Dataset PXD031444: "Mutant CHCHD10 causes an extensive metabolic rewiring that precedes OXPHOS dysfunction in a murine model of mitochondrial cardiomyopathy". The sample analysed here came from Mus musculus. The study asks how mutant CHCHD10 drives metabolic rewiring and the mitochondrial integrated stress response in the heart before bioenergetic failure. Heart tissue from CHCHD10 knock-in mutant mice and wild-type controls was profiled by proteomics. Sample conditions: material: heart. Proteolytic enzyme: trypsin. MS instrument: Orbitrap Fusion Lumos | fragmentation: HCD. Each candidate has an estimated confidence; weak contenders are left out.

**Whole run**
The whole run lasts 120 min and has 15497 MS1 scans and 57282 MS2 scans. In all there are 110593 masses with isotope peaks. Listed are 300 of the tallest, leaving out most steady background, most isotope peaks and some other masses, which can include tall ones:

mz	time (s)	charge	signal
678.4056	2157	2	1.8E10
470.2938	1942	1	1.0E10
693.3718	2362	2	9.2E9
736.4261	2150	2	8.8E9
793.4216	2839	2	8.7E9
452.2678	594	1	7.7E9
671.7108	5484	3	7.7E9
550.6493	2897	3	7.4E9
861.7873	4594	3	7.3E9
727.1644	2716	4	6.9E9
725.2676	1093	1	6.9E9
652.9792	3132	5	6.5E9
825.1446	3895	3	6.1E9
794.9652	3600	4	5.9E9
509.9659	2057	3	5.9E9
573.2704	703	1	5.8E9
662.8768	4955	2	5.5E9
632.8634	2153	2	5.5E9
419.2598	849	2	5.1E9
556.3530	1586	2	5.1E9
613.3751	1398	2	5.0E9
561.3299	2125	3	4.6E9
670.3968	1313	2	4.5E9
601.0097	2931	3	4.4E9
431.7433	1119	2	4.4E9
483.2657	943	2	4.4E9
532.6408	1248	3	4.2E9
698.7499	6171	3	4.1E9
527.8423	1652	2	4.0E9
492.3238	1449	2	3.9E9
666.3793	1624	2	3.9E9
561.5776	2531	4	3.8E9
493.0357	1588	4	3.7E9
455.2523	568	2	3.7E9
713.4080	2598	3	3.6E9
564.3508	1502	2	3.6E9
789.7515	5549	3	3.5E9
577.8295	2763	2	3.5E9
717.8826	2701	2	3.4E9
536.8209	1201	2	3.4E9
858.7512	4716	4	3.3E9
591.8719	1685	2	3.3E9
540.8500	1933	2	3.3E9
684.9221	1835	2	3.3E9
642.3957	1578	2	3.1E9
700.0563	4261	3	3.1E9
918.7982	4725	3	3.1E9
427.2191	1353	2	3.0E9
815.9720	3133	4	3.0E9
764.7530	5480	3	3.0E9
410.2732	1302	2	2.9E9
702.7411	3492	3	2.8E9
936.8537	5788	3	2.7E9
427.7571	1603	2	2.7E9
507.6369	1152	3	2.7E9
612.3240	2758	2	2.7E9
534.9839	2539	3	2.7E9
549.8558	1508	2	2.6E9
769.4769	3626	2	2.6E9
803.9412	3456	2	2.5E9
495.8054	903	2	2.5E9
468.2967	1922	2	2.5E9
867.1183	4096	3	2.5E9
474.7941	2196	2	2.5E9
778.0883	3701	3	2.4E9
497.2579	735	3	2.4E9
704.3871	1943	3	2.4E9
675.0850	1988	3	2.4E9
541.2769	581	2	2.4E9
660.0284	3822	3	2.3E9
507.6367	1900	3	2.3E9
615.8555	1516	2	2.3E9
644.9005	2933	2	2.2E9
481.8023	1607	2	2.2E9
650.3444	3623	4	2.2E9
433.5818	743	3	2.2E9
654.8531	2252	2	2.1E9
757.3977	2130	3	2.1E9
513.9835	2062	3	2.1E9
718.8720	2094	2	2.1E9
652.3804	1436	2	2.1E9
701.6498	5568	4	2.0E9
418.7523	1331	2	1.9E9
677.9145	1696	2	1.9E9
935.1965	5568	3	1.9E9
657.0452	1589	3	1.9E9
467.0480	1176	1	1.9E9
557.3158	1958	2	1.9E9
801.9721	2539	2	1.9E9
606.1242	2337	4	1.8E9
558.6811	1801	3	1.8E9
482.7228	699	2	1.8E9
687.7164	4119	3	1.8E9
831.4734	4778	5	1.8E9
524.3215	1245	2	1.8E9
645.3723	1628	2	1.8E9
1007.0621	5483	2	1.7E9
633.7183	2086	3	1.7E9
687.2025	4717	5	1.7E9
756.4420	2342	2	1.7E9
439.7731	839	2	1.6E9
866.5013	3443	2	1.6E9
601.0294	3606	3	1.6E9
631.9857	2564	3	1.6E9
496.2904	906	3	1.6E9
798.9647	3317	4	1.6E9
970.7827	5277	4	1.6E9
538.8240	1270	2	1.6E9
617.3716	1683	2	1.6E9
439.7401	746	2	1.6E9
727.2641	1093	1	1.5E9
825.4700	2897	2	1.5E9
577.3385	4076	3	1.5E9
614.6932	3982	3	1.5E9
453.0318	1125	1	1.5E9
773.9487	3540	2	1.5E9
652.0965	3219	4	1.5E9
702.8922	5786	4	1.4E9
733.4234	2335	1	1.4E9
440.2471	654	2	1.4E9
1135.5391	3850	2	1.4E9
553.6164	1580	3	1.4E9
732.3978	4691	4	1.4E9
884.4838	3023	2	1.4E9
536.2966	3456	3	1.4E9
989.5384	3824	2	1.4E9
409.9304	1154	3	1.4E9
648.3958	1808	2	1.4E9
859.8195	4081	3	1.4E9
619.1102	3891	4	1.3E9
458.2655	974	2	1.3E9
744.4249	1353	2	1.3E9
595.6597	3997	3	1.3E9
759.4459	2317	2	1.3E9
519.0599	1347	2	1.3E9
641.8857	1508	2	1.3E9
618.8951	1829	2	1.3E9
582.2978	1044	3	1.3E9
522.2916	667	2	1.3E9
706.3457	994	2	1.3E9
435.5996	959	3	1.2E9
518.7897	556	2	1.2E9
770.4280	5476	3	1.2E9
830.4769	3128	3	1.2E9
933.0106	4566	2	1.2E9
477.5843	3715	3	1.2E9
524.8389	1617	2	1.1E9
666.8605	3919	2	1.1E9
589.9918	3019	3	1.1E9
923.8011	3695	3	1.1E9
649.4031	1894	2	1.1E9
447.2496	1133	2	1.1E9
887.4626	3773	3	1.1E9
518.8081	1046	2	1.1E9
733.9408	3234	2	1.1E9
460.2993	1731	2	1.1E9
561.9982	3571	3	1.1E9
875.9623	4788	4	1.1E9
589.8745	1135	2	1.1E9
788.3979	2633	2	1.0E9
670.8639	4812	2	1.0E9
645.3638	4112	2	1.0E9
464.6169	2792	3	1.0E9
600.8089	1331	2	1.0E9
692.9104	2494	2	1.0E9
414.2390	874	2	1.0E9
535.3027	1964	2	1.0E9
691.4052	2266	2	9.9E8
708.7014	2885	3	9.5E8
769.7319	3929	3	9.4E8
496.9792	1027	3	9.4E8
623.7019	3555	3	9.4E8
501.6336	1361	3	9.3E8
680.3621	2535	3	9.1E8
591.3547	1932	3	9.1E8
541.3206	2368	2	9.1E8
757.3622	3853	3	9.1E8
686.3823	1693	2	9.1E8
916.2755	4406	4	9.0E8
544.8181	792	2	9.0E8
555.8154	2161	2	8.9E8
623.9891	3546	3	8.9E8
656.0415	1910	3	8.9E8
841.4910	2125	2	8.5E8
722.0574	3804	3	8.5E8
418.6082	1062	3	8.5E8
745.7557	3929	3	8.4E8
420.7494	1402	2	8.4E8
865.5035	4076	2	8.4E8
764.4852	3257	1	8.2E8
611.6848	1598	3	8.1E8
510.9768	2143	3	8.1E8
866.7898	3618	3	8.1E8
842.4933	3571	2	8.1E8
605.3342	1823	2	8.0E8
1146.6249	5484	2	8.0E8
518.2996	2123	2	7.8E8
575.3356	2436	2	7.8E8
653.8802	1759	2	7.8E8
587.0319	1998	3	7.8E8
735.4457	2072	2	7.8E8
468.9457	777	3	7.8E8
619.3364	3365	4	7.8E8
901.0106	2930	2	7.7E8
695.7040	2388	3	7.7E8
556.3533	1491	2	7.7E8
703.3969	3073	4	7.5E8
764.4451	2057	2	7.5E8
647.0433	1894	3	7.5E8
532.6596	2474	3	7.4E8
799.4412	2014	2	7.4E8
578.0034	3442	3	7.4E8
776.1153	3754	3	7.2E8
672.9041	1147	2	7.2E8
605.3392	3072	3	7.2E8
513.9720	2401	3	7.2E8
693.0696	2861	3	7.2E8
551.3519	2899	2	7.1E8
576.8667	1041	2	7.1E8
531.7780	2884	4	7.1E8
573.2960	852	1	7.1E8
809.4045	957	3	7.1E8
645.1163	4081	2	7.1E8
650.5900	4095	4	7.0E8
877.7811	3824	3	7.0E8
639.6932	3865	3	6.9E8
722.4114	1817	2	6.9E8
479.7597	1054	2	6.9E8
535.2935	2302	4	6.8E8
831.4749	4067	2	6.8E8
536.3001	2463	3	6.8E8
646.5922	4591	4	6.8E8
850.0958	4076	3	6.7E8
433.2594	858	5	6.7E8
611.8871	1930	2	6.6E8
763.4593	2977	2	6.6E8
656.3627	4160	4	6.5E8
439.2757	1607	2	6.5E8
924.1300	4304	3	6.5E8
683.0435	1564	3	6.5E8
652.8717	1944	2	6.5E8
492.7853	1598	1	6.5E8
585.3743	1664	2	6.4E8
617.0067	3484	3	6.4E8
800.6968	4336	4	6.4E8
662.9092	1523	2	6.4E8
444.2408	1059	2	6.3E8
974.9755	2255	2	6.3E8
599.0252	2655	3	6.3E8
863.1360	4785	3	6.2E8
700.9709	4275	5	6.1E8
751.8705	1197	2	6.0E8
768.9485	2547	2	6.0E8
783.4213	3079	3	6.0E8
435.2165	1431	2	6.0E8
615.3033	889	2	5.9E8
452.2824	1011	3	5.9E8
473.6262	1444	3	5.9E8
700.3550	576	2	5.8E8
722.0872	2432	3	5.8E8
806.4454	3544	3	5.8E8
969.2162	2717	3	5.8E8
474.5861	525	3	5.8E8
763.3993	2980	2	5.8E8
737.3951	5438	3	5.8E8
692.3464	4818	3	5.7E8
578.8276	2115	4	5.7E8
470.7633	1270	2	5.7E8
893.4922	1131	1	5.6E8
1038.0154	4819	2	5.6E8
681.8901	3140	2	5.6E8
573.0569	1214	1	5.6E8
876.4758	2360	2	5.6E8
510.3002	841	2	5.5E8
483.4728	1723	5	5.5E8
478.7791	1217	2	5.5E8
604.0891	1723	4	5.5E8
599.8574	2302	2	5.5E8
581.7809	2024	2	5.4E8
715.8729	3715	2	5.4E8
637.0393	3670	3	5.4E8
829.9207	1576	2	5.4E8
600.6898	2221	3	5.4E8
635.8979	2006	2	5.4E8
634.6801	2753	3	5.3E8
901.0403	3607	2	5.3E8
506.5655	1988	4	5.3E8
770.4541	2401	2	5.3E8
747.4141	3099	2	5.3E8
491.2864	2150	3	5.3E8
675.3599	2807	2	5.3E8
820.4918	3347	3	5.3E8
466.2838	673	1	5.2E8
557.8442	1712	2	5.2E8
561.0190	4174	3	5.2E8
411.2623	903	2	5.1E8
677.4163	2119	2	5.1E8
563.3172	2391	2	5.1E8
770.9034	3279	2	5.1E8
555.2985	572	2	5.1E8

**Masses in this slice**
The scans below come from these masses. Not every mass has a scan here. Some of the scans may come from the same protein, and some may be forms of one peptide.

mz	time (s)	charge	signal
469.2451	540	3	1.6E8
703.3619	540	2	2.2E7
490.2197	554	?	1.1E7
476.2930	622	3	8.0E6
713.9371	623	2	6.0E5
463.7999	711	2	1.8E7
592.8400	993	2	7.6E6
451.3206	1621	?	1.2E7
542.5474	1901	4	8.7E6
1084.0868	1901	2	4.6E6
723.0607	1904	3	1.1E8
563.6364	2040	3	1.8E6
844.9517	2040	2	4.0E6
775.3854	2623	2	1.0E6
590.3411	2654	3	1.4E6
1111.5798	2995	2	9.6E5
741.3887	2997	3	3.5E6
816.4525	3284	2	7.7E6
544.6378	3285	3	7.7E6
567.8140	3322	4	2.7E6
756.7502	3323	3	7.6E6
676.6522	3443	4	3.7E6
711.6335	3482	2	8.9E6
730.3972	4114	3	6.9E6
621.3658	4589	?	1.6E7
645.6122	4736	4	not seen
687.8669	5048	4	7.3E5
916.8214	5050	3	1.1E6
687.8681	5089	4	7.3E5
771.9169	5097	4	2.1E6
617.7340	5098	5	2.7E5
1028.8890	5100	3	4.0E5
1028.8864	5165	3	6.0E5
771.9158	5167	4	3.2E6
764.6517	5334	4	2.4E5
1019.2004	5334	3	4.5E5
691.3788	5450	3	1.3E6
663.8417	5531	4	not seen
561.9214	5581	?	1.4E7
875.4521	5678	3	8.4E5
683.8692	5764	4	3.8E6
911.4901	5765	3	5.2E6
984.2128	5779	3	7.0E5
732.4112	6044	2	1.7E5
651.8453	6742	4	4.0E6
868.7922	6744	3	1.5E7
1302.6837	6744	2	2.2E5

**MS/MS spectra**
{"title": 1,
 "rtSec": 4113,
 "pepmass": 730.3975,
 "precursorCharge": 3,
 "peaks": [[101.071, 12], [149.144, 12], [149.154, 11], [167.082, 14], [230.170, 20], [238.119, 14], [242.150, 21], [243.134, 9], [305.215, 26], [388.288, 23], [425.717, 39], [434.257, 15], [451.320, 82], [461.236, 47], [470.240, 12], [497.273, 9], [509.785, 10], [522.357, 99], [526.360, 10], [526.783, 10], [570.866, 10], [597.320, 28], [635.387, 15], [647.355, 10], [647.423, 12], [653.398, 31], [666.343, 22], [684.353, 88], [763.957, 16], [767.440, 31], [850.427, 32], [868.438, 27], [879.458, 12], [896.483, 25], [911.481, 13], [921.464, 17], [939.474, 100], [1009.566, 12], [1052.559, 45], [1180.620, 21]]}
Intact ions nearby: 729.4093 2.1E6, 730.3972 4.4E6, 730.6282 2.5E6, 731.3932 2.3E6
Explained peaks: y1 451.320 | y2 522.357 | y3 653.398 | y4 767.440 | y5 896.483 | y6 1009.566 | b1 434.257 | b2 597.320 | b3 684.353 | b5 868.438 | b6 939.474 | b7 1052.559 | b8 1180.620 | y3-H2O 635.387 | y5-NH3 879.458 | b3-H2O 666.343 | b5-H2O 850.427 | b6-H2O 921.464 | a6 911.481 | internal LQ 242.150 | internal LE 243.134 | internal PSALQ 497.273 | imm Q 101.071 | cleaved tag 305.215
Candidate peptides:
* (+304.21)-EYSPSALQLENMAK(+304.21) | very strong, 99%
From: FYVE and coiled-coil domain-containing protein 1 (Fyco1, Q8VDC1)

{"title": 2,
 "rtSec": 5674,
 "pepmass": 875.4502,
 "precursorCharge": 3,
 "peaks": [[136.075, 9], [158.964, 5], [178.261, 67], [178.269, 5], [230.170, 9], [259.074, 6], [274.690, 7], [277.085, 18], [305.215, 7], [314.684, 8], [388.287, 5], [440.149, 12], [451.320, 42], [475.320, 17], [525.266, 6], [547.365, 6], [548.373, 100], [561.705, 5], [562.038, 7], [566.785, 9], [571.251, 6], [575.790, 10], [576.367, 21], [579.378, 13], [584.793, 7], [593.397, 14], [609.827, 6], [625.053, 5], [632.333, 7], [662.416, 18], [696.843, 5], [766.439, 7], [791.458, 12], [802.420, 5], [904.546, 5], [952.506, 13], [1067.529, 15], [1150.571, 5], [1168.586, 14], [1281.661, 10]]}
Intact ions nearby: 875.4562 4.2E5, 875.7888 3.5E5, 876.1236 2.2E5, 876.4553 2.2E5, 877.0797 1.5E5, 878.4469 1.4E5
Explained peaks: y1 451.320 | y2 548.373 | y2(2+) 274.690 | y3 662.416 | y4 791.458 | y5 904.546 | b2 475.320 | b3 576.367 | b4 766.439 | b6 952.506 | b7 1067.529 | b8 1168.586 | b9 1281.661 | b8-H2O 1150.571 | internal M(+15.99)E-H2O 259.074 | internal M(+15.99)E 277.085 | internal M(+15.99)EY 440.149 | imm Y 136.075 | cleaved tag 305.215
Candidate peptides:
* (+304.21)-GITW(+3.99)GEDTLM(+15.99)EYLENPK(+304.21) | strong, 90%
From: Cytochrome c, somatic (Cycs, P62897)

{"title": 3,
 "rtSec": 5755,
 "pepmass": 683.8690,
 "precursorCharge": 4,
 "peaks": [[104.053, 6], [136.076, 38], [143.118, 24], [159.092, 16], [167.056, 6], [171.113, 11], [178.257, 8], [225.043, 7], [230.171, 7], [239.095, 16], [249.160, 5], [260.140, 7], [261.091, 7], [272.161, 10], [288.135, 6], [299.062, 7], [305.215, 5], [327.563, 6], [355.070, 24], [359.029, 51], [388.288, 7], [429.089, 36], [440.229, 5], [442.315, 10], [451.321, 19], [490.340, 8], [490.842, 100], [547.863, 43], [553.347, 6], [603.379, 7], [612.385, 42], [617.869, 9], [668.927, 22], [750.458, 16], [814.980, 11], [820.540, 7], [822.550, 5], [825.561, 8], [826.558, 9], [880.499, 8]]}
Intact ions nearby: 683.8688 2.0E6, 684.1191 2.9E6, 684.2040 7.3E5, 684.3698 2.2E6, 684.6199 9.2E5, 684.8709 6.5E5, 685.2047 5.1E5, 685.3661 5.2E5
Explained peaks: y1 451.321 | y2(2+) 442.315 | y3(2+) 490.842 | y3(3+) 327.563 | y4(2+) 547.863 | y5(2+) 612.385 | y6(2+) 668.927 | y7(2+) 750.458 | y8(2+) 814.980 | y9(2+) 880.499 | b2 171.113 | b3 272.161 | y5-H2O(2+) 603.379 | b4-H2O 440.229 | a2 143.118 | internal TW-CO 260.140 | internal ME 261.091 | internal TW 288.135 | imm M 104.053 | imm Y 136.076 | imm W 159.092 | cleaved tag 305.215
Candidate peptides:
* GITWGEDTLMEYLENPK(+304.21)K(+304.21) | very strong, 99%
From: Cytochrome c, somatic (Cycs, P62897)

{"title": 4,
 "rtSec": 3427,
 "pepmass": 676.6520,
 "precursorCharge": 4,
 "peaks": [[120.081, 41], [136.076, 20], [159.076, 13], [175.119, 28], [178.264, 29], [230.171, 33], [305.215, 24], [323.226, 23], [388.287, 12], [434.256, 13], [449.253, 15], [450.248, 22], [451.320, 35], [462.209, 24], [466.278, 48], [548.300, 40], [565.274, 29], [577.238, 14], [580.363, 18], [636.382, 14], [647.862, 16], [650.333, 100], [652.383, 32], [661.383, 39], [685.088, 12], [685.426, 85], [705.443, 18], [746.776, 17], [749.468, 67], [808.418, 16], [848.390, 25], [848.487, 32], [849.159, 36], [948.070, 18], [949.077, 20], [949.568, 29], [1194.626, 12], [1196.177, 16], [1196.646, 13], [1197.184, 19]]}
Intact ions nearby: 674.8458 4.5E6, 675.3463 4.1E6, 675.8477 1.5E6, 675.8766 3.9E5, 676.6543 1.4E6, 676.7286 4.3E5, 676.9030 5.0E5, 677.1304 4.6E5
Explained peaks: y1 175.119 | y4 466.278 | y6 636.382 | y7 749.468 | y10(2+) 705.443 | y13(3+) 685.426 | b1 434.256 | b3 650.333 | b6(2+) 647.862 | b9(3+) 652.383 | b12(3+) 746.776 | y4-NH3 449.253 | cleaved tag 305.215
Candidate peptides:
* (+304.21)-ETDPK(+304.21)DK(+304.21)IDIGLPPPR | strong, 90%
From: Large ribosomal subunit protein mL38 (Mrpl38, Q8K2M0)

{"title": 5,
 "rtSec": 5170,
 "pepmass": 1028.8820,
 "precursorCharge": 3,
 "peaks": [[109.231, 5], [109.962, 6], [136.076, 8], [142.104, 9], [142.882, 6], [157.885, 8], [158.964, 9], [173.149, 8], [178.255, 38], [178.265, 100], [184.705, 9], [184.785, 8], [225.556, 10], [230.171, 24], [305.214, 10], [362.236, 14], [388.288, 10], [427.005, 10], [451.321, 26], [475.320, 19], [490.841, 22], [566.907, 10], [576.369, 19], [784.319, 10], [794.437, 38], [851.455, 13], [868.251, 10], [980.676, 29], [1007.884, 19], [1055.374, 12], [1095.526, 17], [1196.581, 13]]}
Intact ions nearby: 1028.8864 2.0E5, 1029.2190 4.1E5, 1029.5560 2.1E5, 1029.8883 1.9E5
Compared with scan 2, the neutral mass is about 460.30 Da heavier. Shared peaks include scan 2's b2, b3 and y1.
Explained peaks: y1 451.321 | y3 980.676 | y3(2+) 490.841 | b1 362.236 | b2 475.320 | b3 576.369 | b4 794.437 | b5 851.455 | b7 1095.526 | b8 1196.581 | imm Y 136.076 | cleaved tag 305.214
Candidate peptides:
* (+304.21)-GITW(+31.99)GEDTLM(+15.99)EYLENPK(+304.21)K(+304.21) | strong, 90%
From: Cytochrome c, somatic (Cycs, P62897)

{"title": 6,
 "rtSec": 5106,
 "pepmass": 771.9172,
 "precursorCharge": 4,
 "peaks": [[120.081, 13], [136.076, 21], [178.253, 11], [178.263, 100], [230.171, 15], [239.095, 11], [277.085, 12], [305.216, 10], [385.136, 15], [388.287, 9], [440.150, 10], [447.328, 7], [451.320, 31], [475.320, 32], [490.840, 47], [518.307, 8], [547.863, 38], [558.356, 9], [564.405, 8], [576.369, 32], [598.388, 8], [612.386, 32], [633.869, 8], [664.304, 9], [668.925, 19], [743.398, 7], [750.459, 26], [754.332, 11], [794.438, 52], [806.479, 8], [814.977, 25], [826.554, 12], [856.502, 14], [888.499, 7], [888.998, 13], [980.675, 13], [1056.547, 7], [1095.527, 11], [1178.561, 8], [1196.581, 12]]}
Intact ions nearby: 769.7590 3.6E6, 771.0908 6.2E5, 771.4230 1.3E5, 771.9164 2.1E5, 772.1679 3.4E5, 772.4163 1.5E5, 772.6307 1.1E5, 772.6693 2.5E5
Same neutral mass as scan 5, in a different charge state. Recurring here: that scan's b2, b3, b4, b7, b8, y1, y3 and y3(2+).
Explained peaks: y1 451.320 | y3 980.675 | y3(2+) 490.840 | y4(2+) 547.863 | y5(2+) 612.386 | y6(2+) 668.925 | y7(2+) 750.459 | y8(2+) 814.977 | y9(2+) 888.499 | b2 475.320 | b3 576.369 | b4 794.438 | b7 1095.527 | b8 1196.581 | y9-CH4SO(2+) 856.502 | b3-H2O 558.356 | b8-H2O 1178.561 | a2 447.328 | internal M(+15.99)E 277.085 | internal M(+15.99)EY 440.150 | imm Y 136.076 | cleaved tag 305.216 | y9(2+) M+1 888.998
Candidate peptides:
* (+304.21)-GITW(+31.99)GEDTLM(+15.99)EYLENPK(+304.21)K(+304.21) | strong, 90%
From: Cytochrome c, somatic (Cycs, P62897)

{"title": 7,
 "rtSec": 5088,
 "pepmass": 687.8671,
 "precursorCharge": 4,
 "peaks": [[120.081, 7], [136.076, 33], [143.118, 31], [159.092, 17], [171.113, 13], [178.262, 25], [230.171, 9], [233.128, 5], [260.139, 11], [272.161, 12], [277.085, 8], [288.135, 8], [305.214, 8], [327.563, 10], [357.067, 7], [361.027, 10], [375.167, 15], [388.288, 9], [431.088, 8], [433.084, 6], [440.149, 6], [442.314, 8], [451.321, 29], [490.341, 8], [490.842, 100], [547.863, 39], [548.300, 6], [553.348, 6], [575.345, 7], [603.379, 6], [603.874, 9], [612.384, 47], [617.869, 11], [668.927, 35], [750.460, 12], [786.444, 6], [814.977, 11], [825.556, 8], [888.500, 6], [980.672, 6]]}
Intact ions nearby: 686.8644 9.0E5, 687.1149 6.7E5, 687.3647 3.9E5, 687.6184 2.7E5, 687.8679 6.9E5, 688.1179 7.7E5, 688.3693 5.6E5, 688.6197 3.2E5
Against scan 3, this peptide measures about 15.99 Da heavier. The peaks in common include that scan's y2(2+), y3(2+), y3(3+), y4(2+), y5(2+), y6(2+), y7(2+) and y8(2+). Moved by the same mass, divided by the ion's charge: scan 3's y9(2+) to 888.500.
Explained peaks: y1 451.321 | y2(2+) 442.314 | y3 980.672 | y3(2+) 490.842 | y3(3+) 327.563 | y4(2+) 547.863 | y5(2+) 612.384 | y6(2+) 668.927 | y7(2+) 750.460 | y8(2+) 814.977 | y9(2+) 888.500 | b2 171.113 | b3 272.161 | y5-H2O(2+) 603.379 | y5-NH3(2+) 603.874 | a2 143.118 | internal TW-CO 260.139 | internal M(+15.99)E 277.085 | internal TW 288.135 | internal M(+15.99)EY 440.149 | imm Y 136.076 | imm W 159.092 | cleaved tag 305.214
Candidate peptides:
* GITWGEDTLM(+15.99)EYLENPK(+304.21)K(+304.21) | strong, 95%
From: Cytochrome c, somatic (Cycs, P62897)

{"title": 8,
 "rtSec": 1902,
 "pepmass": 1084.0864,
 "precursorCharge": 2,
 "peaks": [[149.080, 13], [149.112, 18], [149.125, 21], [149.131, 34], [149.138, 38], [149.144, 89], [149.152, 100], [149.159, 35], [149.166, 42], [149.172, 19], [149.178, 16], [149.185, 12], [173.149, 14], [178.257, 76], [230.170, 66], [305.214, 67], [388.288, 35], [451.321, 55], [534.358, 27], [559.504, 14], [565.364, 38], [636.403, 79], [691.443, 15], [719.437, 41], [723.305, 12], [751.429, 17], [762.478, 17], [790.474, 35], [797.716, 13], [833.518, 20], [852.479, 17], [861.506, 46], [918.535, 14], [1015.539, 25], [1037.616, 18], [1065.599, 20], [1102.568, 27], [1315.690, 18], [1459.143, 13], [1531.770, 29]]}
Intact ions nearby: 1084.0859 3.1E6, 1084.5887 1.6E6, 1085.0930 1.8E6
Explained peaks: y1 451.321 | y2 565.364 | y3 636.403 | y4 751.429 | y5 852.479 | y6 1015.539 | y7 1102.568 | b2 534.358 | b4 719.437 | b5 790.474 | b6 861.506 | b7 918.535 | b8 1065.599 | b10 1315.690 | b12 1531.770 | a4 691.443 | a5 762.478 | a6 833.518 | cleaved tag 305.214
Candidate peptides:
* K(+304.21)TGQAAGFSYTDANK(+304.21) | very strong, 99%
From: Cytochrome c, somatic (Cycs, P62897)

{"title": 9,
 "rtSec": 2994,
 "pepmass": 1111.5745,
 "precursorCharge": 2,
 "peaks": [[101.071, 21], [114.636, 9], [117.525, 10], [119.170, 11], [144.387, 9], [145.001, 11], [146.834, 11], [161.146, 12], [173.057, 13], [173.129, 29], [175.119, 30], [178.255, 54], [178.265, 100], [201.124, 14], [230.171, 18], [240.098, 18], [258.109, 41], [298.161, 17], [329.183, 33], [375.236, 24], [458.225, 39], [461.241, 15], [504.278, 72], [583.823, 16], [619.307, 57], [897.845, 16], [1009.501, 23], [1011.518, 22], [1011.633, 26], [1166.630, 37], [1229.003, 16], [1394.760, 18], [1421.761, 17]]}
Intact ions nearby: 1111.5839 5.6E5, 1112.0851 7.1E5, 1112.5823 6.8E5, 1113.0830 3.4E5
Explained peaks: y1 175.119 | y3 375.236 | y4 504.278 | y5 619.307 | y7 1166.630 | y9 1394.760 | y14(2+) 1011.518 | b2 201.124 | b3 329.183 | b4 458.225 | a2 173.129 | internal QE-H2O 240.098 | internal QE 258.109 | imm Q 101.071
Candidate peptides:
* SIQEIQELDK(+304.21)DDESLR | very strong, 99%
From: Rho GDP-dissociation inhibitor 1 (Arhgdia, Q99PT1)

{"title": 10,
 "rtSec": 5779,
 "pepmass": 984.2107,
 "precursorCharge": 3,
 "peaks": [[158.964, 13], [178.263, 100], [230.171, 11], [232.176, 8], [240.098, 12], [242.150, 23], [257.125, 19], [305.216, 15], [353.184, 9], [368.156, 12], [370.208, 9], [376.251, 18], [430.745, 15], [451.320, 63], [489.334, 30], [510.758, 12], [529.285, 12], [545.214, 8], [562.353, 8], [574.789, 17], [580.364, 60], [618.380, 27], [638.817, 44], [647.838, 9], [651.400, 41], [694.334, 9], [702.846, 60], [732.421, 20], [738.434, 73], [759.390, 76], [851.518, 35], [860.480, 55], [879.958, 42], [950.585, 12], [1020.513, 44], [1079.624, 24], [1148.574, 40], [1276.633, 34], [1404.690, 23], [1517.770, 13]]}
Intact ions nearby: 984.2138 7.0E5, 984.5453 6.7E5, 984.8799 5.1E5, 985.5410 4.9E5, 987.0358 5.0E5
Explained peaks: y1 451.320 | y2 580.364 | y3 651.400 | y4 738.434 | y5 851.518 | y6 950.585 | y7 1079.624 | b1 376.251 | b2 489.334 | b3 618.380 | b4 732.421 | b5 860.480 | b6 1020.513 | b7 1148.574 | b8 1276.633 | b9 1404.690 | b10 1517.770 | y2-H2O 562.353 | internal QI 242.150 | internal QQ 257.125 | internal QQI 370.208 | internal QC(+57.02)QQ 545.214 | cleaved tag 305.216
Candidate peptides:
* (+304.21)-ALENQC(+57.02)QQQIQLIEVLSAEK(+304.21) | very strong, 99%
From: FYVE and coiled-coil domain-containing protein 1 (Fyco1, Q8VDC1)

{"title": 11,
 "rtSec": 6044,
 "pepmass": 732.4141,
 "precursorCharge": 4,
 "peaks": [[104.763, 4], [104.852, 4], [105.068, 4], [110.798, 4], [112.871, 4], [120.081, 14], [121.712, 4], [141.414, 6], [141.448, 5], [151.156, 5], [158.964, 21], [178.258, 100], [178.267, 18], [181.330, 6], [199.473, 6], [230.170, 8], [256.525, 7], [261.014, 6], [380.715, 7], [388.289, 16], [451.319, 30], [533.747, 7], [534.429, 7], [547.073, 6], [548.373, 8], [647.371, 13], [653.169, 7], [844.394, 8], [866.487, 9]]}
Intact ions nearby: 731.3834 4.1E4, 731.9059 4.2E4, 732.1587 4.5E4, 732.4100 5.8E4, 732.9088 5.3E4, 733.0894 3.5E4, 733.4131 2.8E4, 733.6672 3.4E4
Explained peaks: nothing assigned
Candidate peptides: unidentified

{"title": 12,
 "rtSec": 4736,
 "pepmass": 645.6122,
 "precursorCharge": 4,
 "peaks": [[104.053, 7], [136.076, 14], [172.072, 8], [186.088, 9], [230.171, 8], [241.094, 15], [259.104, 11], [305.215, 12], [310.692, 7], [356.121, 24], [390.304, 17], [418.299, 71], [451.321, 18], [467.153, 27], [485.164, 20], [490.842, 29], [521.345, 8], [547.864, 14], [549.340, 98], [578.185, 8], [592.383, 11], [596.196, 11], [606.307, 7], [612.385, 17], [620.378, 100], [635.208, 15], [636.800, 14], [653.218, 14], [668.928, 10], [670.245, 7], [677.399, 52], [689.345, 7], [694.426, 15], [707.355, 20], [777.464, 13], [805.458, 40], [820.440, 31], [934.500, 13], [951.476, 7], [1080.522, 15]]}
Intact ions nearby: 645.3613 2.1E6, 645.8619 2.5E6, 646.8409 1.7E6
Compared with scan 3, this peptide measures about 153.03 Da lighter. The peaks in common include that scan's y1, y3(2+), y4(2+), y5(2+) and y6(2+).
Explained peaks: y1 451.321 | y3(2+) 490.842 | y4(2+) 547.864 | y5(2+) 612.385 | y6(2+) 668.928 | b3 606.307 | b4 707.355 | b5 820.440 | b6 951.476 | b7 1080.522 | b4-H2O 689.345 | imm M 104.053 | imm Y 136.076 | cleaved tag 305.215
Candidate peptides:
* (+304.21)-GEDTLMEYLENPK(+304.21)K(+304.21) | very strong, 99%
From: Cytochrome c, somatic (Cycs, P62897)

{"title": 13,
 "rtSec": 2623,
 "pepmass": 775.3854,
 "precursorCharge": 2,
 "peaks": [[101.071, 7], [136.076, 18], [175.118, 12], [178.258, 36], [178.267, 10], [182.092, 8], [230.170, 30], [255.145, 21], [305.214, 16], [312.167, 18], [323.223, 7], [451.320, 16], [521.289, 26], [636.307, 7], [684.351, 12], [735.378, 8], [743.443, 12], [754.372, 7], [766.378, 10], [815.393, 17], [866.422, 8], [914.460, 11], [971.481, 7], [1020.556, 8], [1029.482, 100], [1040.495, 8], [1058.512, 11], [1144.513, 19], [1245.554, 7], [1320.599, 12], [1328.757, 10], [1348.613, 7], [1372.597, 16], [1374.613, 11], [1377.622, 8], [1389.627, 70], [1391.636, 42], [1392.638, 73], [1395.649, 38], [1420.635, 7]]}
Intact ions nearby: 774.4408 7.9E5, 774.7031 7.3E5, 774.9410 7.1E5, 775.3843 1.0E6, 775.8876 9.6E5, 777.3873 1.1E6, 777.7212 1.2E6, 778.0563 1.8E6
Explained peaks: y1 175.118 | y6 636.307 | y7 735.378 | y8 866.422 | y9 1029.482 | y10 1144.513 | b2 521.289 | b3 684.351 | b4 815.393 | b5 914.460 | b6 971.481 | b7 1058.512 | y2-NH3 255.145 | y3-NH3 312.167 | b7-H2O 1040.495 | p-H2O(2+) 766.378 | imm Y 136.076 | cleaved tag 305.214
Candidate peptides:
* (+304.21)-TDYMVGSYGPR | very strong, 99%
From: Rho GDP-dissociation inhibitor 1 (Arhgdia, Q99PT1)

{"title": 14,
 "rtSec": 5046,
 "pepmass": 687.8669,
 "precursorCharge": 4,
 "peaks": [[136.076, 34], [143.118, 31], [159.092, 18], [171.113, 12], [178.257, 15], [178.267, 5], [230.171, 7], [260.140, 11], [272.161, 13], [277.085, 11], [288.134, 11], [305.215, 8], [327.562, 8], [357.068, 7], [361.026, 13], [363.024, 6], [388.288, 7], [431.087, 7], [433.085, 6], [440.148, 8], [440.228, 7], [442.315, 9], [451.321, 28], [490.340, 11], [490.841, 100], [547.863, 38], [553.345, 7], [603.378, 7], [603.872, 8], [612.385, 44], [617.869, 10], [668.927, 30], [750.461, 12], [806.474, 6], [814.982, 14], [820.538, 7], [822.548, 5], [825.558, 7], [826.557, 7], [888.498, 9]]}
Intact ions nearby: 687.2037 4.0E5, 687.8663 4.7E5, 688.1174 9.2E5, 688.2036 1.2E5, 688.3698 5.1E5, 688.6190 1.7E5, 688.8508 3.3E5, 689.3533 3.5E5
Same precursor as scan 7. Recurring here: scan 7's y3(2+), y3(3+), y4(2+), y5(2+), y6(2+), y7(2+), y8(2+) and y9(2+).
Explained peaks: y1 451.321 | y2(2+) 442.315 | y3(2+) 490.841 | y3(3+) 327.562 | y4(2+) 547.863 | y5(2+) 612.385 | y6(2+) 668.927 | y7(2+) 750.461 | y8(2+) 814.982 | y9(2+) 888.498 | b2 171.113 | b3 272.161 | y5-H2O(2+) 603.378 | y5-NH3(2+) 603.872 | y8-NH3(2+) 806.474 | b4-H2O 440.228 | a2 143.118 | internal TW-CO 260.140 | internal M(+15.99)E 277.085 | internal TW 288.134 | internal M(+15.99)EY 440.148 | imm Y 136.076 | imm W 159.092 | cleaved tag 305.215
Candidate peptides:
* GITWGEDTLM(+15.99)EYLENPK(+304.21)K(+304.21) | very strong, 98%
From: Cytochrome c, somatic (Cycs, P62897)

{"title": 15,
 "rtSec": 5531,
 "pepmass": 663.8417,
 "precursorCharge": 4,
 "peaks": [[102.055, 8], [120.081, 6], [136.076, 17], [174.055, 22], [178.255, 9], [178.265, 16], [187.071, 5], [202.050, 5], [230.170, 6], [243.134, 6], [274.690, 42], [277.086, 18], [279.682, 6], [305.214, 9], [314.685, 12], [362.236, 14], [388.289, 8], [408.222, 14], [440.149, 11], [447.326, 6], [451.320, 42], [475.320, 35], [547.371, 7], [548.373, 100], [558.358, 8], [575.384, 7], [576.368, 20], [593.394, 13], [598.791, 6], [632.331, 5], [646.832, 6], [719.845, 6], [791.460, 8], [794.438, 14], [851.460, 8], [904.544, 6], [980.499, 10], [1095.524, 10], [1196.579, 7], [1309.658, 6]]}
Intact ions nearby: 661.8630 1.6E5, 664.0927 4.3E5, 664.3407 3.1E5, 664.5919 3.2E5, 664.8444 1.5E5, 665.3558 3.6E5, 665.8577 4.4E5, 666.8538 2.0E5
Against scan 5, the neutral mass is about 432.29 Da lighter. Shared peaks include that scan's b1, b2, b3, b4, b5, b7, b8 and y1. Moved by the same mass, divided by the ion's charge: scan 5's y3(2+) to 274.690 (y2(2+) here).
Explained peaks: y1 451.320 | y2 548.373 | y2(2+) 274.690 | y4 791.460 | y5 904.544 | b1 362.236 | b2 475.320 | b3 576.368 | b4 794.438 | b5 851.460 | b6 980.499 | b7 1095.524 | b8 1196.579 | b9 1309.658 | b3-H2O 558.358 | a2 447.326 | internal GE 187.071 | internal LE 243.134 | internal M(+15.99)E 277.086 | internal M(+15.99)EY 440.149 | imm E 102.055 | imm Y 136.076 | cleaved tag 305.214
Candidate peptides:
* (+304.21)-GITW(+31.99)GEDTLM(+15.99)EYLENPK(+304.21) | strong, 90%
From: Cytochrome c, somatic (Cycs, P62897)

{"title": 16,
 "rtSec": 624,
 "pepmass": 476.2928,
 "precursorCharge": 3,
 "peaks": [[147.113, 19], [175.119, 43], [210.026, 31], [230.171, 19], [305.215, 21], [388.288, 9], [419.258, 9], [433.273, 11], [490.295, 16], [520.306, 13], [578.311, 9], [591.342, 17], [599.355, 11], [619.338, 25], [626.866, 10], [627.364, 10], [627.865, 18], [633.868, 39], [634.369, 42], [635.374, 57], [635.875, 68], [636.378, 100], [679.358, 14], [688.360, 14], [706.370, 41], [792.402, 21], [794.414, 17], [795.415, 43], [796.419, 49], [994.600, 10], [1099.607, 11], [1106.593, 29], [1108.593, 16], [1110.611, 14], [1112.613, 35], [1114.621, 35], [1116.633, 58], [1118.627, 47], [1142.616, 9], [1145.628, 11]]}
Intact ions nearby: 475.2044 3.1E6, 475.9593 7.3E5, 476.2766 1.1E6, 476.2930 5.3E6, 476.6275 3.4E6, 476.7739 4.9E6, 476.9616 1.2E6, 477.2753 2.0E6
Explained peaks: y1 175.119 | y7 994.600 | b1 433.273 | b2 520.306 | b3 591.342 | cleaved tag 305.215
Candidate peptides:
* (+304.21)-QSAAGTK(+304.21)R | strong, 90%
From: ATP-dependent 6-phosphofructokinase, muscle type (Pfkm, P47857)

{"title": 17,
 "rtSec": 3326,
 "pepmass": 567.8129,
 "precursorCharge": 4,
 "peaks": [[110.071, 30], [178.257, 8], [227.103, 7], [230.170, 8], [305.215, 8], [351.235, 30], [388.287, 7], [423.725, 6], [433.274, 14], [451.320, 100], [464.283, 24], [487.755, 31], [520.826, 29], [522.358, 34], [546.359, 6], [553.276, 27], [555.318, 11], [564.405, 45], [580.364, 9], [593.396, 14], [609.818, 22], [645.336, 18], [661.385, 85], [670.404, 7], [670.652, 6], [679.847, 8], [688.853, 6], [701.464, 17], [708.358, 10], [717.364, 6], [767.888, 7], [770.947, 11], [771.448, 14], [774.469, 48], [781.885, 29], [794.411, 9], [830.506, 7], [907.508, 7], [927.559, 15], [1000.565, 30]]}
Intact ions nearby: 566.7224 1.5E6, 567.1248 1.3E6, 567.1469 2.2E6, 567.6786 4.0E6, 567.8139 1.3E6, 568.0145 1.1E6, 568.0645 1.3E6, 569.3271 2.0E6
Explained peaks: y1 451.320 | y2 522.358 | y3 593.396 | b4(2+) 423.725 | b5(2+) 487.755 | b6(2+) 553.276 | b7(2+) 609.818 | b8(2+) 645.336 | b9(2+) 688.853 | b10(2+) 717.364 | b11(2+) 781.885 | b9-H2O(2+) 679.847 | b10-H2O(2+) 708.358 | imm H 110.071 | cleaved tag 305.215
Candidate peptides:
* (+304.21)-EFQHQMLASGELAAK(+304.21) | very strong, 99%
From: Methylmalonic aciduria type A homolog, mitochondrial (Mmaa, Q8C7H1)
Probably co-isolated: (+304.21)-QLDLPEHLK(+304.21) (3+), giving b2 546.359 | y2 564.405 | b3 661.385 | y3 701.464 | b4 774.469 | y4 830.506 | y5 927.559 | b6 1000.565

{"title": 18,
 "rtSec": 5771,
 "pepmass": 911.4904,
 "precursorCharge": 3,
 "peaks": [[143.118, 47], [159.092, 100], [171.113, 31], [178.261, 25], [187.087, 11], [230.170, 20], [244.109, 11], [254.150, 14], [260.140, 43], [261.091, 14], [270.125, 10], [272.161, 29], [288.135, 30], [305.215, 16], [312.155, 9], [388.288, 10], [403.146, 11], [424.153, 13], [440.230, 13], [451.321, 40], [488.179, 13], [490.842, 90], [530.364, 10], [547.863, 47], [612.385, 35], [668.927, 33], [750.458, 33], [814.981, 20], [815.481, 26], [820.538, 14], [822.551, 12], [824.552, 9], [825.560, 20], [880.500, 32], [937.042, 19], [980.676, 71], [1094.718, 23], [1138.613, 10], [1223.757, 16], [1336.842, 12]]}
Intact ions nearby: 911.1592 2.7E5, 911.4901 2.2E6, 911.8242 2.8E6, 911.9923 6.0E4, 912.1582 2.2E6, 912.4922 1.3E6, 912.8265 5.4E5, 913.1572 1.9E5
The same neutral mass as scan 3, in a different charge state and at about the same time. Shared peaks include scan 3's y1, y3(2+), y4(2+), y5(2+), y6(2+), y7(2+), y8(2+) and y9(2+).
Explained peaks: y1 451.321 | y3 980.676 | y3(2+) 490.842 | y4 1094.718 | y4(2+) 547.863 | y5 1223.757 | y5(2+) 612.385 | y6 1336.842 | y6(2+) 668.927 | y7(2+) 750.458 | y8(2+) 814.981 | y9(2+) 880.500 | y10(2+) 937.042 | b2 171.113 | b3 272.161 | b3-H2O 254.150 | b4-H2O 440.230 | a2 143.118 | internal WG 244.109 | internal TW-CO 260.140 | internal ME 261.091 | internal TW-H2O 270.125 | internal TW 288.135 | internal GEDT 403.146 | internal MEY 424.153 | internal WGED 488.179 | internal PK(+304.21) 530.364 | imm W 159.092 | cleaved tag 305.215 | y8(2+) M+1 815.481
Candidate peptides:
* GITWGEDTLMEYLENPK(+304.21)K(+304.21) | very strong, 99%
From: Cytochrome c, somatic (Cycs, P62897)

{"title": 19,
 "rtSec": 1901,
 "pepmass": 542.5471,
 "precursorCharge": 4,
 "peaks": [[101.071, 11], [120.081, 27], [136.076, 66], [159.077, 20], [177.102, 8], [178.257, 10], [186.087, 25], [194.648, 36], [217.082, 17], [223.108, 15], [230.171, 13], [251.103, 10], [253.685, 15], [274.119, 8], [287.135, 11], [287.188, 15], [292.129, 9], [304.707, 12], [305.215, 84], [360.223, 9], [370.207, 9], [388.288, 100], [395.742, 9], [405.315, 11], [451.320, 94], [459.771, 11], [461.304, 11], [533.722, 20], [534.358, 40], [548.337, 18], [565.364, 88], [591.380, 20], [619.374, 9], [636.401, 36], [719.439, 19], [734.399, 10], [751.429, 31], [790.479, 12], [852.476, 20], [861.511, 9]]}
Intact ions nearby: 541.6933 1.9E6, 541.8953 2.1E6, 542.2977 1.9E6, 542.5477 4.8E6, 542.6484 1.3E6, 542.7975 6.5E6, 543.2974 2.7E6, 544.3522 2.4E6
Same neutral mass as scan 8, at another charge and at about the same time. Shared peaks include scan 8's b4, b5, b6, y1, y2, y3, y4 and y5.
Explained peaks: y1 451.320 | y2 565.364 | y3 636.401 | y4 751.429 | y5 852.476 | b2 534.358 | b3 591.380 | b4 719.439 | b4(2+) 360.223 | b5 790.479 | b5(2+) 395.742 | b6 861.511 | b7(2+) 459.771 | y2-NH3 548.337 | y3-NH3 619.374 | y4-NH3 734.399 | b3-H2O(2+) 287.188 | a1 405.315 | internal TG 159.077 | internal GQ 186.087 | internal TD 217.082 | internal SY-CO 223.108 | internal SY 251.103 | internal GFS-H2O 274.119 | internal TGQ 287.135 | internal GFS 292.129 | imm Q 101.071 | imm F 120.081 | imm Y 136.076 | cleaved tag 305.215
Candidate peptides:
* K(+304.21)TGQAAGFSYTDANK(+304.21) | moderate, 75%
* (+304.21)-KTGQAAGFSYTDANK(+304.21) | very weak, 25%
Too few site-determining ions to place the modification firmly.
From: Cytochrome c, somatic (Cycs, P62897)

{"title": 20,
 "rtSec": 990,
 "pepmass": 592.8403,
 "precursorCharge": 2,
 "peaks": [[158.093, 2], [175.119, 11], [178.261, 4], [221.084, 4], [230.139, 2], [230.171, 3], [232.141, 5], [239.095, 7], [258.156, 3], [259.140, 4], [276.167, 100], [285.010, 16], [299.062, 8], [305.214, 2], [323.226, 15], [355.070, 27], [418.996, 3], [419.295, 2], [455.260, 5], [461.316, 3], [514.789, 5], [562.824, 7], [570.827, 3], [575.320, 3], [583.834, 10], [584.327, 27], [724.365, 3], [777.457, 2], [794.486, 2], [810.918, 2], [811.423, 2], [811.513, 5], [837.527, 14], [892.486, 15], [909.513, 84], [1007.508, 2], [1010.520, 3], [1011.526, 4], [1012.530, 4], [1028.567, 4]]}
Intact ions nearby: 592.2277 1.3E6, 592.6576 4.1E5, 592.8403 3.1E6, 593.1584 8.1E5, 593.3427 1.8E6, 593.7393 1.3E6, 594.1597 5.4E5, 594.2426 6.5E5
Explained peaks: y1 175.119 | y2 276.167 | y6 724.365 | b1 461.316 | b4 794.486 | b5 909.513 | b5(2+) 455.260 | y1-NH3 158.093 | y2-H2O 258.156 | y2-NH3 259.140 | b4-NH3 777.457 | b5-NH3 892.486 | p-H2O(2+) 583.834 | p-NH3(2+) 584.327 | cleaved tag 305.214
Candidate peptides:
* (+304.21)-RLGYDTR | moderate, 80%
From: ATP-dependent 6-phosphofructokinase, muscle type (Pfkm, P47857), if the peptide is right

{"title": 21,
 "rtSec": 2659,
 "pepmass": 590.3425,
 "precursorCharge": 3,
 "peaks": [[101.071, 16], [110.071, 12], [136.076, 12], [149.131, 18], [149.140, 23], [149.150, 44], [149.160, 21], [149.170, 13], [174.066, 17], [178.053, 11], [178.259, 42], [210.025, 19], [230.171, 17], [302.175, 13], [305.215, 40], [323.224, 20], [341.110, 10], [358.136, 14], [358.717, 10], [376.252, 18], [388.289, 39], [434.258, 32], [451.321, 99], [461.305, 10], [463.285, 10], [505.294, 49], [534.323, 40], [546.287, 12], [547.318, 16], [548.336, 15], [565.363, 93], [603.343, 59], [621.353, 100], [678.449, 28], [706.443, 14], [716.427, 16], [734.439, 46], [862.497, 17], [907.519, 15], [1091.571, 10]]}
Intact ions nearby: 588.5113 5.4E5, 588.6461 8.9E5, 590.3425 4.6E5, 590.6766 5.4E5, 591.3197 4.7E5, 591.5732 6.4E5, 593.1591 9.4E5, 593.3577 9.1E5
Explained peaks: y1 451.321 | y2 565.363 | y3 678.449 | y5 907.519 | b1 376.252 | b2 463.285 | b3 534.323 | b4 621.353 | b5 734.439 | b6 862.497 | b8 1091.571 | y2-NH3 548.336 | b4-H2O 603.343 | b5-H2O 716.427 | a5 706.443 | internal QND 358.136 | imm Q 101.071 | cleaved tag 305.215
Candidate peptides:
* (+304.21)-ASASLQNDLNK(+304.21) | very strong, 99%
From: Abscission/NoCut checkpoint regulator (Zfyve19, Q9DAZ9)

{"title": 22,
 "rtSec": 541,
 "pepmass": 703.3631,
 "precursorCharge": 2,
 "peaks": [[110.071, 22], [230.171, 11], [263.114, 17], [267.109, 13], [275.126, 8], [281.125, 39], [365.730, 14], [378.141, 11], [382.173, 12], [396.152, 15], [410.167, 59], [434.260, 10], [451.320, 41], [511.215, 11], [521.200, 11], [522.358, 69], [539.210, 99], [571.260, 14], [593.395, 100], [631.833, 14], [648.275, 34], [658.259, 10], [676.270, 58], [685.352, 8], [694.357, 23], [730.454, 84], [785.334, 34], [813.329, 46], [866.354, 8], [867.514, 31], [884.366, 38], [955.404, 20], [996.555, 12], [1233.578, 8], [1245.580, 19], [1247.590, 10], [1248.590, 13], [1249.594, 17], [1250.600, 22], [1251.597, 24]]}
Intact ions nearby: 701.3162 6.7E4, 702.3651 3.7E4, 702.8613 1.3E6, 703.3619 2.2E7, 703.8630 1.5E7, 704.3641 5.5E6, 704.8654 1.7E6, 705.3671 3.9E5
Explained peaks: y1 451.320 | y2 522.358 | y3 593.395 | y4 730.454 | y4(2+) 365.730 | y5 867.514 | y5(2+) 434.260 | y6 996.555 | y8(2+) 631.833 | b2 281.125 | b3 410.167 | b4 539.210 | b5 676.270 | b6 813.329 | b7 884.366 | b8 955.404 | b2-H2O 263.114 | b4-H2O 521.200 | b5-H2O 658.259 | b7-H2O 866.354 | a3 382.173 | a4 511.215 | a5 648.275 | a6 785.334 | p-H2O(2+) 694.357 | internal HE 267.109 | internal HH 275.126 | internal HEE-H2O 378.141 | internal HEE 396.152 | imm H 110.071
Candidate peptides:
* (+42.01)-THEEHHAAK(+304.21) | very strong, 99%
From: ATP-dependent 6-phosphofructokinase, muscle type (Pfkm, P47857)

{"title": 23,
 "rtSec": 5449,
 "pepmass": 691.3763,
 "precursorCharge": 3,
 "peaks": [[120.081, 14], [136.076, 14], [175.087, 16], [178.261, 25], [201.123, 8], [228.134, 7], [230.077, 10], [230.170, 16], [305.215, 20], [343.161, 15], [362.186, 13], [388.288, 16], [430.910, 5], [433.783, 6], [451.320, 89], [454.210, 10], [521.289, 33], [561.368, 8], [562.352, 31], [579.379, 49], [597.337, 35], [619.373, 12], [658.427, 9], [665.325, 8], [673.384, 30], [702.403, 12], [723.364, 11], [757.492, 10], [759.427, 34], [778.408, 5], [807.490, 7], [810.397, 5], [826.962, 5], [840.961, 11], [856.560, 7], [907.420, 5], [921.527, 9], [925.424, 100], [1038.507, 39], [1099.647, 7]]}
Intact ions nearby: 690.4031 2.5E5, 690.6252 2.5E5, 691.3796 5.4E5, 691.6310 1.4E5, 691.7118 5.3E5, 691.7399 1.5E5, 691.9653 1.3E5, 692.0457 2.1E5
Explained peaks: y1 451.320 | y2 579.379 | y4 807.490 | y5 921.527 | b2 521.289 | b3 723.364 | b4 810.397 | b5 925.424 | b6 1038.507 | y2-H2O 561.368 | y2-NH3 562.352 | b5-H2O 907.420 | internal LN 228.134 | internal ND 230.077 | internal LND 343.161 | cleaved tag 305.215
Candidate peptides:
* (+304.21)-SEW(+15.99)SDLLNDLQK(+304.21) | strong, 90%
From: ATP-dependent 6-phosphofructokinase, muscle type (Pfkm, P47857)

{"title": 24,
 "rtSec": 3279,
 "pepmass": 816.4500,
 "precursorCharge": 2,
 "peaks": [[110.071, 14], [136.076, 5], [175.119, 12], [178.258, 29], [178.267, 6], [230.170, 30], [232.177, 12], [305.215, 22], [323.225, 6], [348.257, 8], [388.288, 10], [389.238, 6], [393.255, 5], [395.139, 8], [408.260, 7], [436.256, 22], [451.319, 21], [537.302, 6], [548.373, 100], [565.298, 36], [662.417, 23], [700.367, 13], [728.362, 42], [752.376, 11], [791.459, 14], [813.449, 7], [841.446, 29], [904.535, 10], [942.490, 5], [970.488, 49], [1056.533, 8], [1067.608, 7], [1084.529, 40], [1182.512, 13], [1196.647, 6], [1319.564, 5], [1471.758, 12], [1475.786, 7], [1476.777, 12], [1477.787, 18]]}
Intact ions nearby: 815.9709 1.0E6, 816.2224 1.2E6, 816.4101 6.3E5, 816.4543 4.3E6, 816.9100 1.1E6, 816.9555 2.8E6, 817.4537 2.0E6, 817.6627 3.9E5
Against scan 2, the neutral mass is about 992.44 Da lighter. The peaks in common include that scan's y1, y2, y3, y4 and y5.
Explained peaks: y1 451.319 | y2 548.373 | y3 662.417 | y4 791.459 | y5 904.535 | y6 1067.608 | y7 1196.647 | b1 436.256 | b2 565.298 | b3 728.362 | b4 841.446 | b5 970.488 | b6 1084.529 | a1 408.260 | a2 537.302 | a3 700.367 | a4 813.449 | a5 942.490 | a6 1056.533 | imm Y 136.076 | cleaved tag 305.215
Candidate peptides:
* (+304.21)-MEYLENPK(+304.21) | very strong, 99%
From: Cytochrome c, somatic (Cycs, P62897) (or a close relative)

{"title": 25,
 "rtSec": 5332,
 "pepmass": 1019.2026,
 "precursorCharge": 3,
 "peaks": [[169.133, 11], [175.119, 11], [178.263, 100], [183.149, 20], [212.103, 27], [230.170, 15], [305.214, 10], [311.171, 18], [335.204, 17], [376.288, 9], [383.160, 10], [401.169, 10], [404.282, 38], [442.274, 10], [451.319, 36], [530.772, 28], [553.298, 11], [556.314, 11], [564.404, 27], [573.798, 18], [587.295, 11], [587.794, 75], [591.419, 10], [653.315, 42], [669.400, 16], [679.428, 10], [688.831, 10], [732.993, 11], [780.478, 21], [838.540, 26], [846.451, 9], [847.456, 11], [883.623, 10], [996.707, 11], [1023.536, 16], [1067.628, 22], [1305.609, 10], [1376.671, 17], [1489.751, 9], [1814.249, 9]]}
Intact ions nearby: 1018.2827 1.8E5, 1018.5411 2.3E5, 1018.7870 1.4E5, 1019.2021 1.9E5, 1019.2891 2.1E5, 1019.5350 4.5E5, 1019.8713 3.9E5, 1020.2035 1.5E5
Explained peaks: y1 451.319 | y2 564.404 | y3 679.428 | y4 780.478 | y7 1067.628 | b1 442.274 | b2 556.314 | b3 669.400 | b3(2+) 335.204 | b6(2+) 530.772 | b7(2+) 587.794 | b8(2+) 653.315 | b9(2+) 688.831 | b10 1489.751 | internal PSES 401.169 | cleaved tag 305.214
Candidate peptides:
* (+304.21)-HNLFEDNMALPSESVSSLTDLK(+304.21) | very strong, 99%
From: Protein Niban 1 (Niban1, Q3UW53)

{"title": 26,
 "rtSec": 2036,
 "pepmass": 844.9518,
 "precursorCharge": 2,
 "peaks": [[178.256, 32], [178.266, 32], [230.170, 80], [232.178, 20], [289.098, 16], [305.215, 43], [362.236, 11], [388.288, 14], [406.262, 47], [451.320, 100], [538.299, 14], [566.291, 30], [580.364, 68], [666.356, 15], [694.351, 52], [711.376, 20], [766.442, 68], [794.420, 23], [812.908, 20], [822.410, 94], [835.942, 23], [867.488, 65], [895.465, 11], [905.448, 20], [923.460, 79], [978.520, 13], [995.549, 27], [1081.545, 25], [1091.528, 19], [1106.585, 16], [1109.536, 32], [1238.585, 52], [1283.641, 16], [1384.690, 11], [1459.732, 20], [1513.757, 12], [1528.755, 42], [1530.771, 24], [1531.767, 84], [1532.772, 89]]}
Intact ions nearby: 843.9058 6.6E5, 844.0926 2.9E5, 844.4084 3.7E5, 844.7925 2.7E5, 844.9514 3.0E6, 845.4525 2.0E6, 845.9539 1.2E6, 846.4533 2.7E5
Explained peaks: y1 451.320 | y2 580.364 | y3 766.442 | y4 867.488 | y5 995.549 | y7 1283.641 | b1 406.262 | b2 566.291 | b3 694.351 | b4 822.410 | b5 923.460 | b6 1109.536 | b7 1238.585 | y5-NH3 978.520 | y6-NH3 1106.585 | b5-H2O 905.448 | b6-H2O 1091.528 | a2 538.299 | a3 666.356 | a4 794.420 | a5 895.465 | a6 1081.545 | p-H2O(2+) 835.942 | internal C(+57.02)Q 289.098 | cleaved tag 305.215
Candidate peptides:
* (+304.21)-TC(+57.02)QQTWEK(+304.21) | very strong, 99%
From: V-type proton ATPase subunit C 1 (Atp6v1c1, Q9Z1G3)

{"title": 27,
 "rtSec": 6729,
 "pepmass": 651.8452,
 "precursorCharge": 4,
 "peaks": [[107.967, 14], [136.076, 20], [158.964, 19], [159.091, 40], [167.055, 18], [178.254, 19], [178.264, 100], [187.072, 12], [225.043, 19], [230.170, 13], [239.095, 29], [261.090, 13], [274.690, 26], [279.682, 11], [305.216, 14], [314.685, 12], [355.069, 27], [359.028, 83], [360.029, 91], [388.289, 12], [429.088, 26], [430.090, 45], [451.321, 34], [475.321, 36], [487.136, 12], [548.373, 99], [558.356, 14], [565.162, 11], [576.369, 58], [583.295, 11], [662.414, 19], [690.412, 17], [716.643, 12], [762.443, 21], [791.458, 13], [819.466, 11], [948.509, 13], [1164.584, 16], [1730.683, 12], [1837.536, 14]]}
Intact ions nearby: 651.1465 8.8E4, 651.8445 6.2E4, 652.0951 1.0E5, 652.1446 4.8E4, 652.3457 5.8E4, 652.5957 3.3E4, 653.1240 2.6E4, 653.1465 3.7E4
Against scan 24, this peptide measures about 972.47 Da heavier. Recurring here: that scan's y1, y2, y3 and y4.
Explained peaks: y1 451.321 | y2 548.373 | y2(2+) 274.690 | y3 662.414 | y4 791.458 | b2 475.321 | b3 576.369 | b4 762.443 | b5 819.466 | b6 948.509 | b8 1164.584 | b3-H2O 558.356 | imm Y 136.076 | imm W 159.091 | cleaved tag 305.216
Candidate peptides:
* (+304.21)-GITWGEDTLMEYLENPK(+304.21) | very strong, 99%
From: Cytochrome c, somatic (Cycs, P62897)

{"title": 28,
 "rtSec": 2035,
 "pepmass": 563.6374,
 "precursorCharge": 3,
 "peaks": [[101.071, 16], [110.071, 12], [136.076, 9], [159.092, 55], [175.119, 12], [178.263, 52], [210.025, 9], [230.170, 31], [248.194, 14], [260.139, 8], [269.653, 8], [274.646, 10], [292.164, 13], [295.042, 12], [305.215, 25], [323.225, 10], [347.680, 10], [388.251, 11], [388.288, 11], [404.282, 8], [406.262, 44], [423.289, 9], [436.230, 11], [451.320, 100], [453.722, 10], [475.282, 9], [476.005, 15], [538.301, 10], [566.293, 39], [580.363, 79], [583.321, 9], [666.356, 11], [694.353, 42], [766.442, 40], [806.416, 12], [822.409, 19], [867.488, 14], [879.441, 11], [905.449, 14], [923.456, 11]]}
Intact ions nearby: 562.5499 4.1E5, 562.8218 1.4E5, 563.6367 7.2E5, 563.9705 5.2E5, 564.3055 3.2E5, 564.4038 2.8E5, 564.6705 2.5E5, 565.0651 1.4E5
The same neutral mass as scan 26, in a different charge state and at about the same time. Recurring here: scan 26's b2, b3, b4, b5, y1, y2, y3 and y4.
Explained peaks: y1 451.320 | y2 580.363 | y3 766.442 | y4 867.488 | b1 406.262 | b2 566.293 | b3 694.353 | b4 822.409 | b5 923.456 | b5-H2O 905.449 | a2 538.301 | a3 666.356 | imm Q 101.071 | imm W 159.092 | cleaved tag 305.215
Candidate peptides:
* (+304.21)-TC(+57.02)QQTWEK(+304.21) | very strong, 99%
From: V-type proton ATPase subunit C 1 (Atp6v1c1, Q9Z1G3)

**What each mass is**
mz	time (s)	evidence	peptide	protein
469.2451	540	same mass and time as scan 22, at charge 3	(+42.01)-THEEHHAAK(+304.21)	Pfkm
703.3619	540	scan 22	(+42.01)-THEEHHAAK(+304.21)	Pfkm
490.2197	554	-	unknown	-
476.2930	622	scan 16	(+304.21)-QSAAGTK(+304.21)R	Pfkm
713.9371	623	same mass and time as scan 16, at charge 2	(+304.21)-QSAAGTK(+304.21)R	Pfkm
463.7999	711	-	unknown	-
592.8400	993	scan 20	(+304.21)-RLGYDTR (uncertain)	Pfkm, if the peptide is right
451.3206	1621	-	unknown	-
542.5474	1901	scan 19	K(+304.21)TGQAAGFSYTDANK(+304.21) (site uncertain)	Cycs
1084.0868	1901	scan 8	K(+304.21)TGQAAGFSYTDANK(+304.21)	Cycs
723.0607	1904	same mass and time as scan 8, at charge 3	K(+304.21)TGQAAGFSYTDANK(+304.21)	Cycs
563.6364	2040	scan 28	(+304.21)-TC(+57.02)QQTWEK(+304.21)	Atp6v1c1
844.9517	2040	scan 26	(+304.21)-TC(+57.02)QQTWEK(+304.21)	Atp6v1c1
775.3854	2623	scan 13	(+304.21)-TDYMVGSYGPR	Arhgdia
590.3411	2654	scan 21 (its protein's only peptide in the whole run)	(+304.21)-ASASLQNDLNK(+304.21)	Zfyve19 (rests on one peptide)
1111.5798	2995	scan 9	SIQEIQELDK(+304.21)DDESLR	Arhgdia
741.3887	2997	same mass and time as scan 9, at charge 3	SIQEIQELDK(+304.21)DDESLR	Arhgdia
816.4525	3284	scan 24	(+304.21)-MEYLENPK(+304.21)	Cycs (or a close relative)
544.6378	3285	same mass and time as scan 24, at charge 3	(+304.21)-MEYLENPK(+304.21)	Cycs (or a close relative)
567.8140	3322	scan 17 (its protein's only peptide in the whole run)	(+304.21)-EFQHQMLASGELAAK(+304.21)	Mmaa (rests on one peptide)
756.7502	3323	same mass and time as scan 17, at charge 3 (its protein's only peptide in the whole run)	(+304.21)-EFQHQMLASGELAAK(+304.21)	Mmaa (rests on one peptide)
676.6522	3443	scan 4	(+304.21)-ETDPK(+304.21)DK(+304.21)IDIGLPPPR	Mrpl38
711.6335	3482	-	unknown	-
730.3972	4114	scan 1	(+304.21)-EYSPSALQLENMAK(+304.21)	Fyco1
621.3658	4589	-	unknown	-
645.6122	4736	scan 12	(+304.21)-GEDTLMEYLENPK(+304.21)K(+304.21)	Cycs
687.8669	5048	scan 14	GITWGEDTLM(+15.99)EYLENPK(+304.21)K(+304.21)	Cycs
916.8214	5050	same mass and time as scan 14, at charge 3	GITWGEDTLM(+15.99)EYLENPK(+304.21)K(+304.21)	Cycs
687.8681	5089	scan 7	GITWGEDTLM(+15.99)EYLENPK(+304.21)K(+304.21)	Cycs
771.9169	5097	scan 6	(+304.21)-GITW(+31.99)GEDTLM(+15.99)EYLENPK(+304.21)K(+304.21)	Cycs
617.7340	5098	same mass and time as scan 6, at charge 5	(+304.21)-GITW(+31.99)GEDTLM(+15.99)EYLENPK(+304.21)K(+304.21)	Cycs
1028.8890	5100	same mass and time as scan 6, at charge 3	(+304.21)-GITW(+31.99)GEDTLM(+15.99)EYLENPK(+304.21)K(+304.21)	Cycs
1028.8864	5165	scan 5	(+304.21)-GITW(+31.99)GEDTLM(+15.99)EYLENPK(+304.21)K(+304.21)	Cycs
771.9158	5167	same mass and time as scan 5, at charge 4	(+304.21)-GITW(+31.99)GEDTLM(+15.99)EYLENPK(+304.21)K(+304.21)	Cycs
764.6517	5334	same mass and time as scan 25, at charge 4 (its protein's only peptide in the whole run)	(+304.21)-HNLFEDNMALPSESVSSLTDLK(+304.21)	Niban1 (rests on one peptide)
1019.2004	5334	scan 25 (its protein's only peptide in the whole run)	(+304.21)-HNLFEDNMALPSESVSSLTDLK(+304.21)	Niban1 (rests on one peptide)
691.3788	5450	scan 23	(+304.21)-SEW(+15.99)SDLLNDLQK(+304.21)	Pfkm
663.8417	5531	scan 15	(+304.21)-GITW(+31.99)GEDTLM(+15.99)EYLENPK(+304.21)	Cycs
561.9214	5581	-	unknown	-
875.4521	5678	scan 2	(+304.21)-GITW(+3.99)GEDTLM(+15.99)EYLENPK(+304.21)	Cycs
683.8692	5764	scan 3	GITWGEDTLMEYLENPK(+304.21)K(+304.21)	Cycs
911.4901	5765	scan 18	GITWGEDTLMEYLENPK(+304.21)K(+304.21)	Cycs
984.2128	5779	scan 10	(+304.21)-ALENQC(+57.02)QQQIQLIEVLSAEK(+304.21)	Fyco1
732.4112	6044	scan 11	unknown	-
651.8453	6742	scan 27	(+304.21)-GITWGEDTLMEYLENPK(+304.21)	Cycs
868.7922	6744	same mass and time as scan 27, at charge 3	(+304.21)-GITWGEDTLMEYLENPK(+304.21)	Cycs
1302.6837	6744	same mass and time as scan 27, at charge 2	(+304.21)-GITWGEDTLMEYLENPK(+304.21)	Cycs

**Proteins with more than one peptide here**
- Scans 1 and 10: 2 peptides of FYVE and coiled-coil domain-containing protein 1 (Fyco1, Q8VDC1). These scans cover residues 327-340 and 696-715 of its 1437 residues.
- Scans 2, 3, 5, 6, 7, 8, 12, 14, 15, 18, 19, 24 and 27: 5 peptides of Cytochrome c, somatic (Cycs, P62897). These scans cover residues 40-54 and 57-74 of its 105 residues. 1 of the peptides could also come from a close relative.
- Scans 9 and 13: 2 peptides of Rho GDP-dissociation inhibitor 1 (Arhgdia, Q99PT1). These scans cover residues 34-49 and 142-152 of its 204 residues.
- Scans 16, 22 and 23: 3 peptides of ATP-dependent 6-phosphofructokinase, muscle type (Pfkm, P47857). These scans cover residues 2-10, 130-141 and 558-565 of its 780 residues. Scan 20 may belong here too.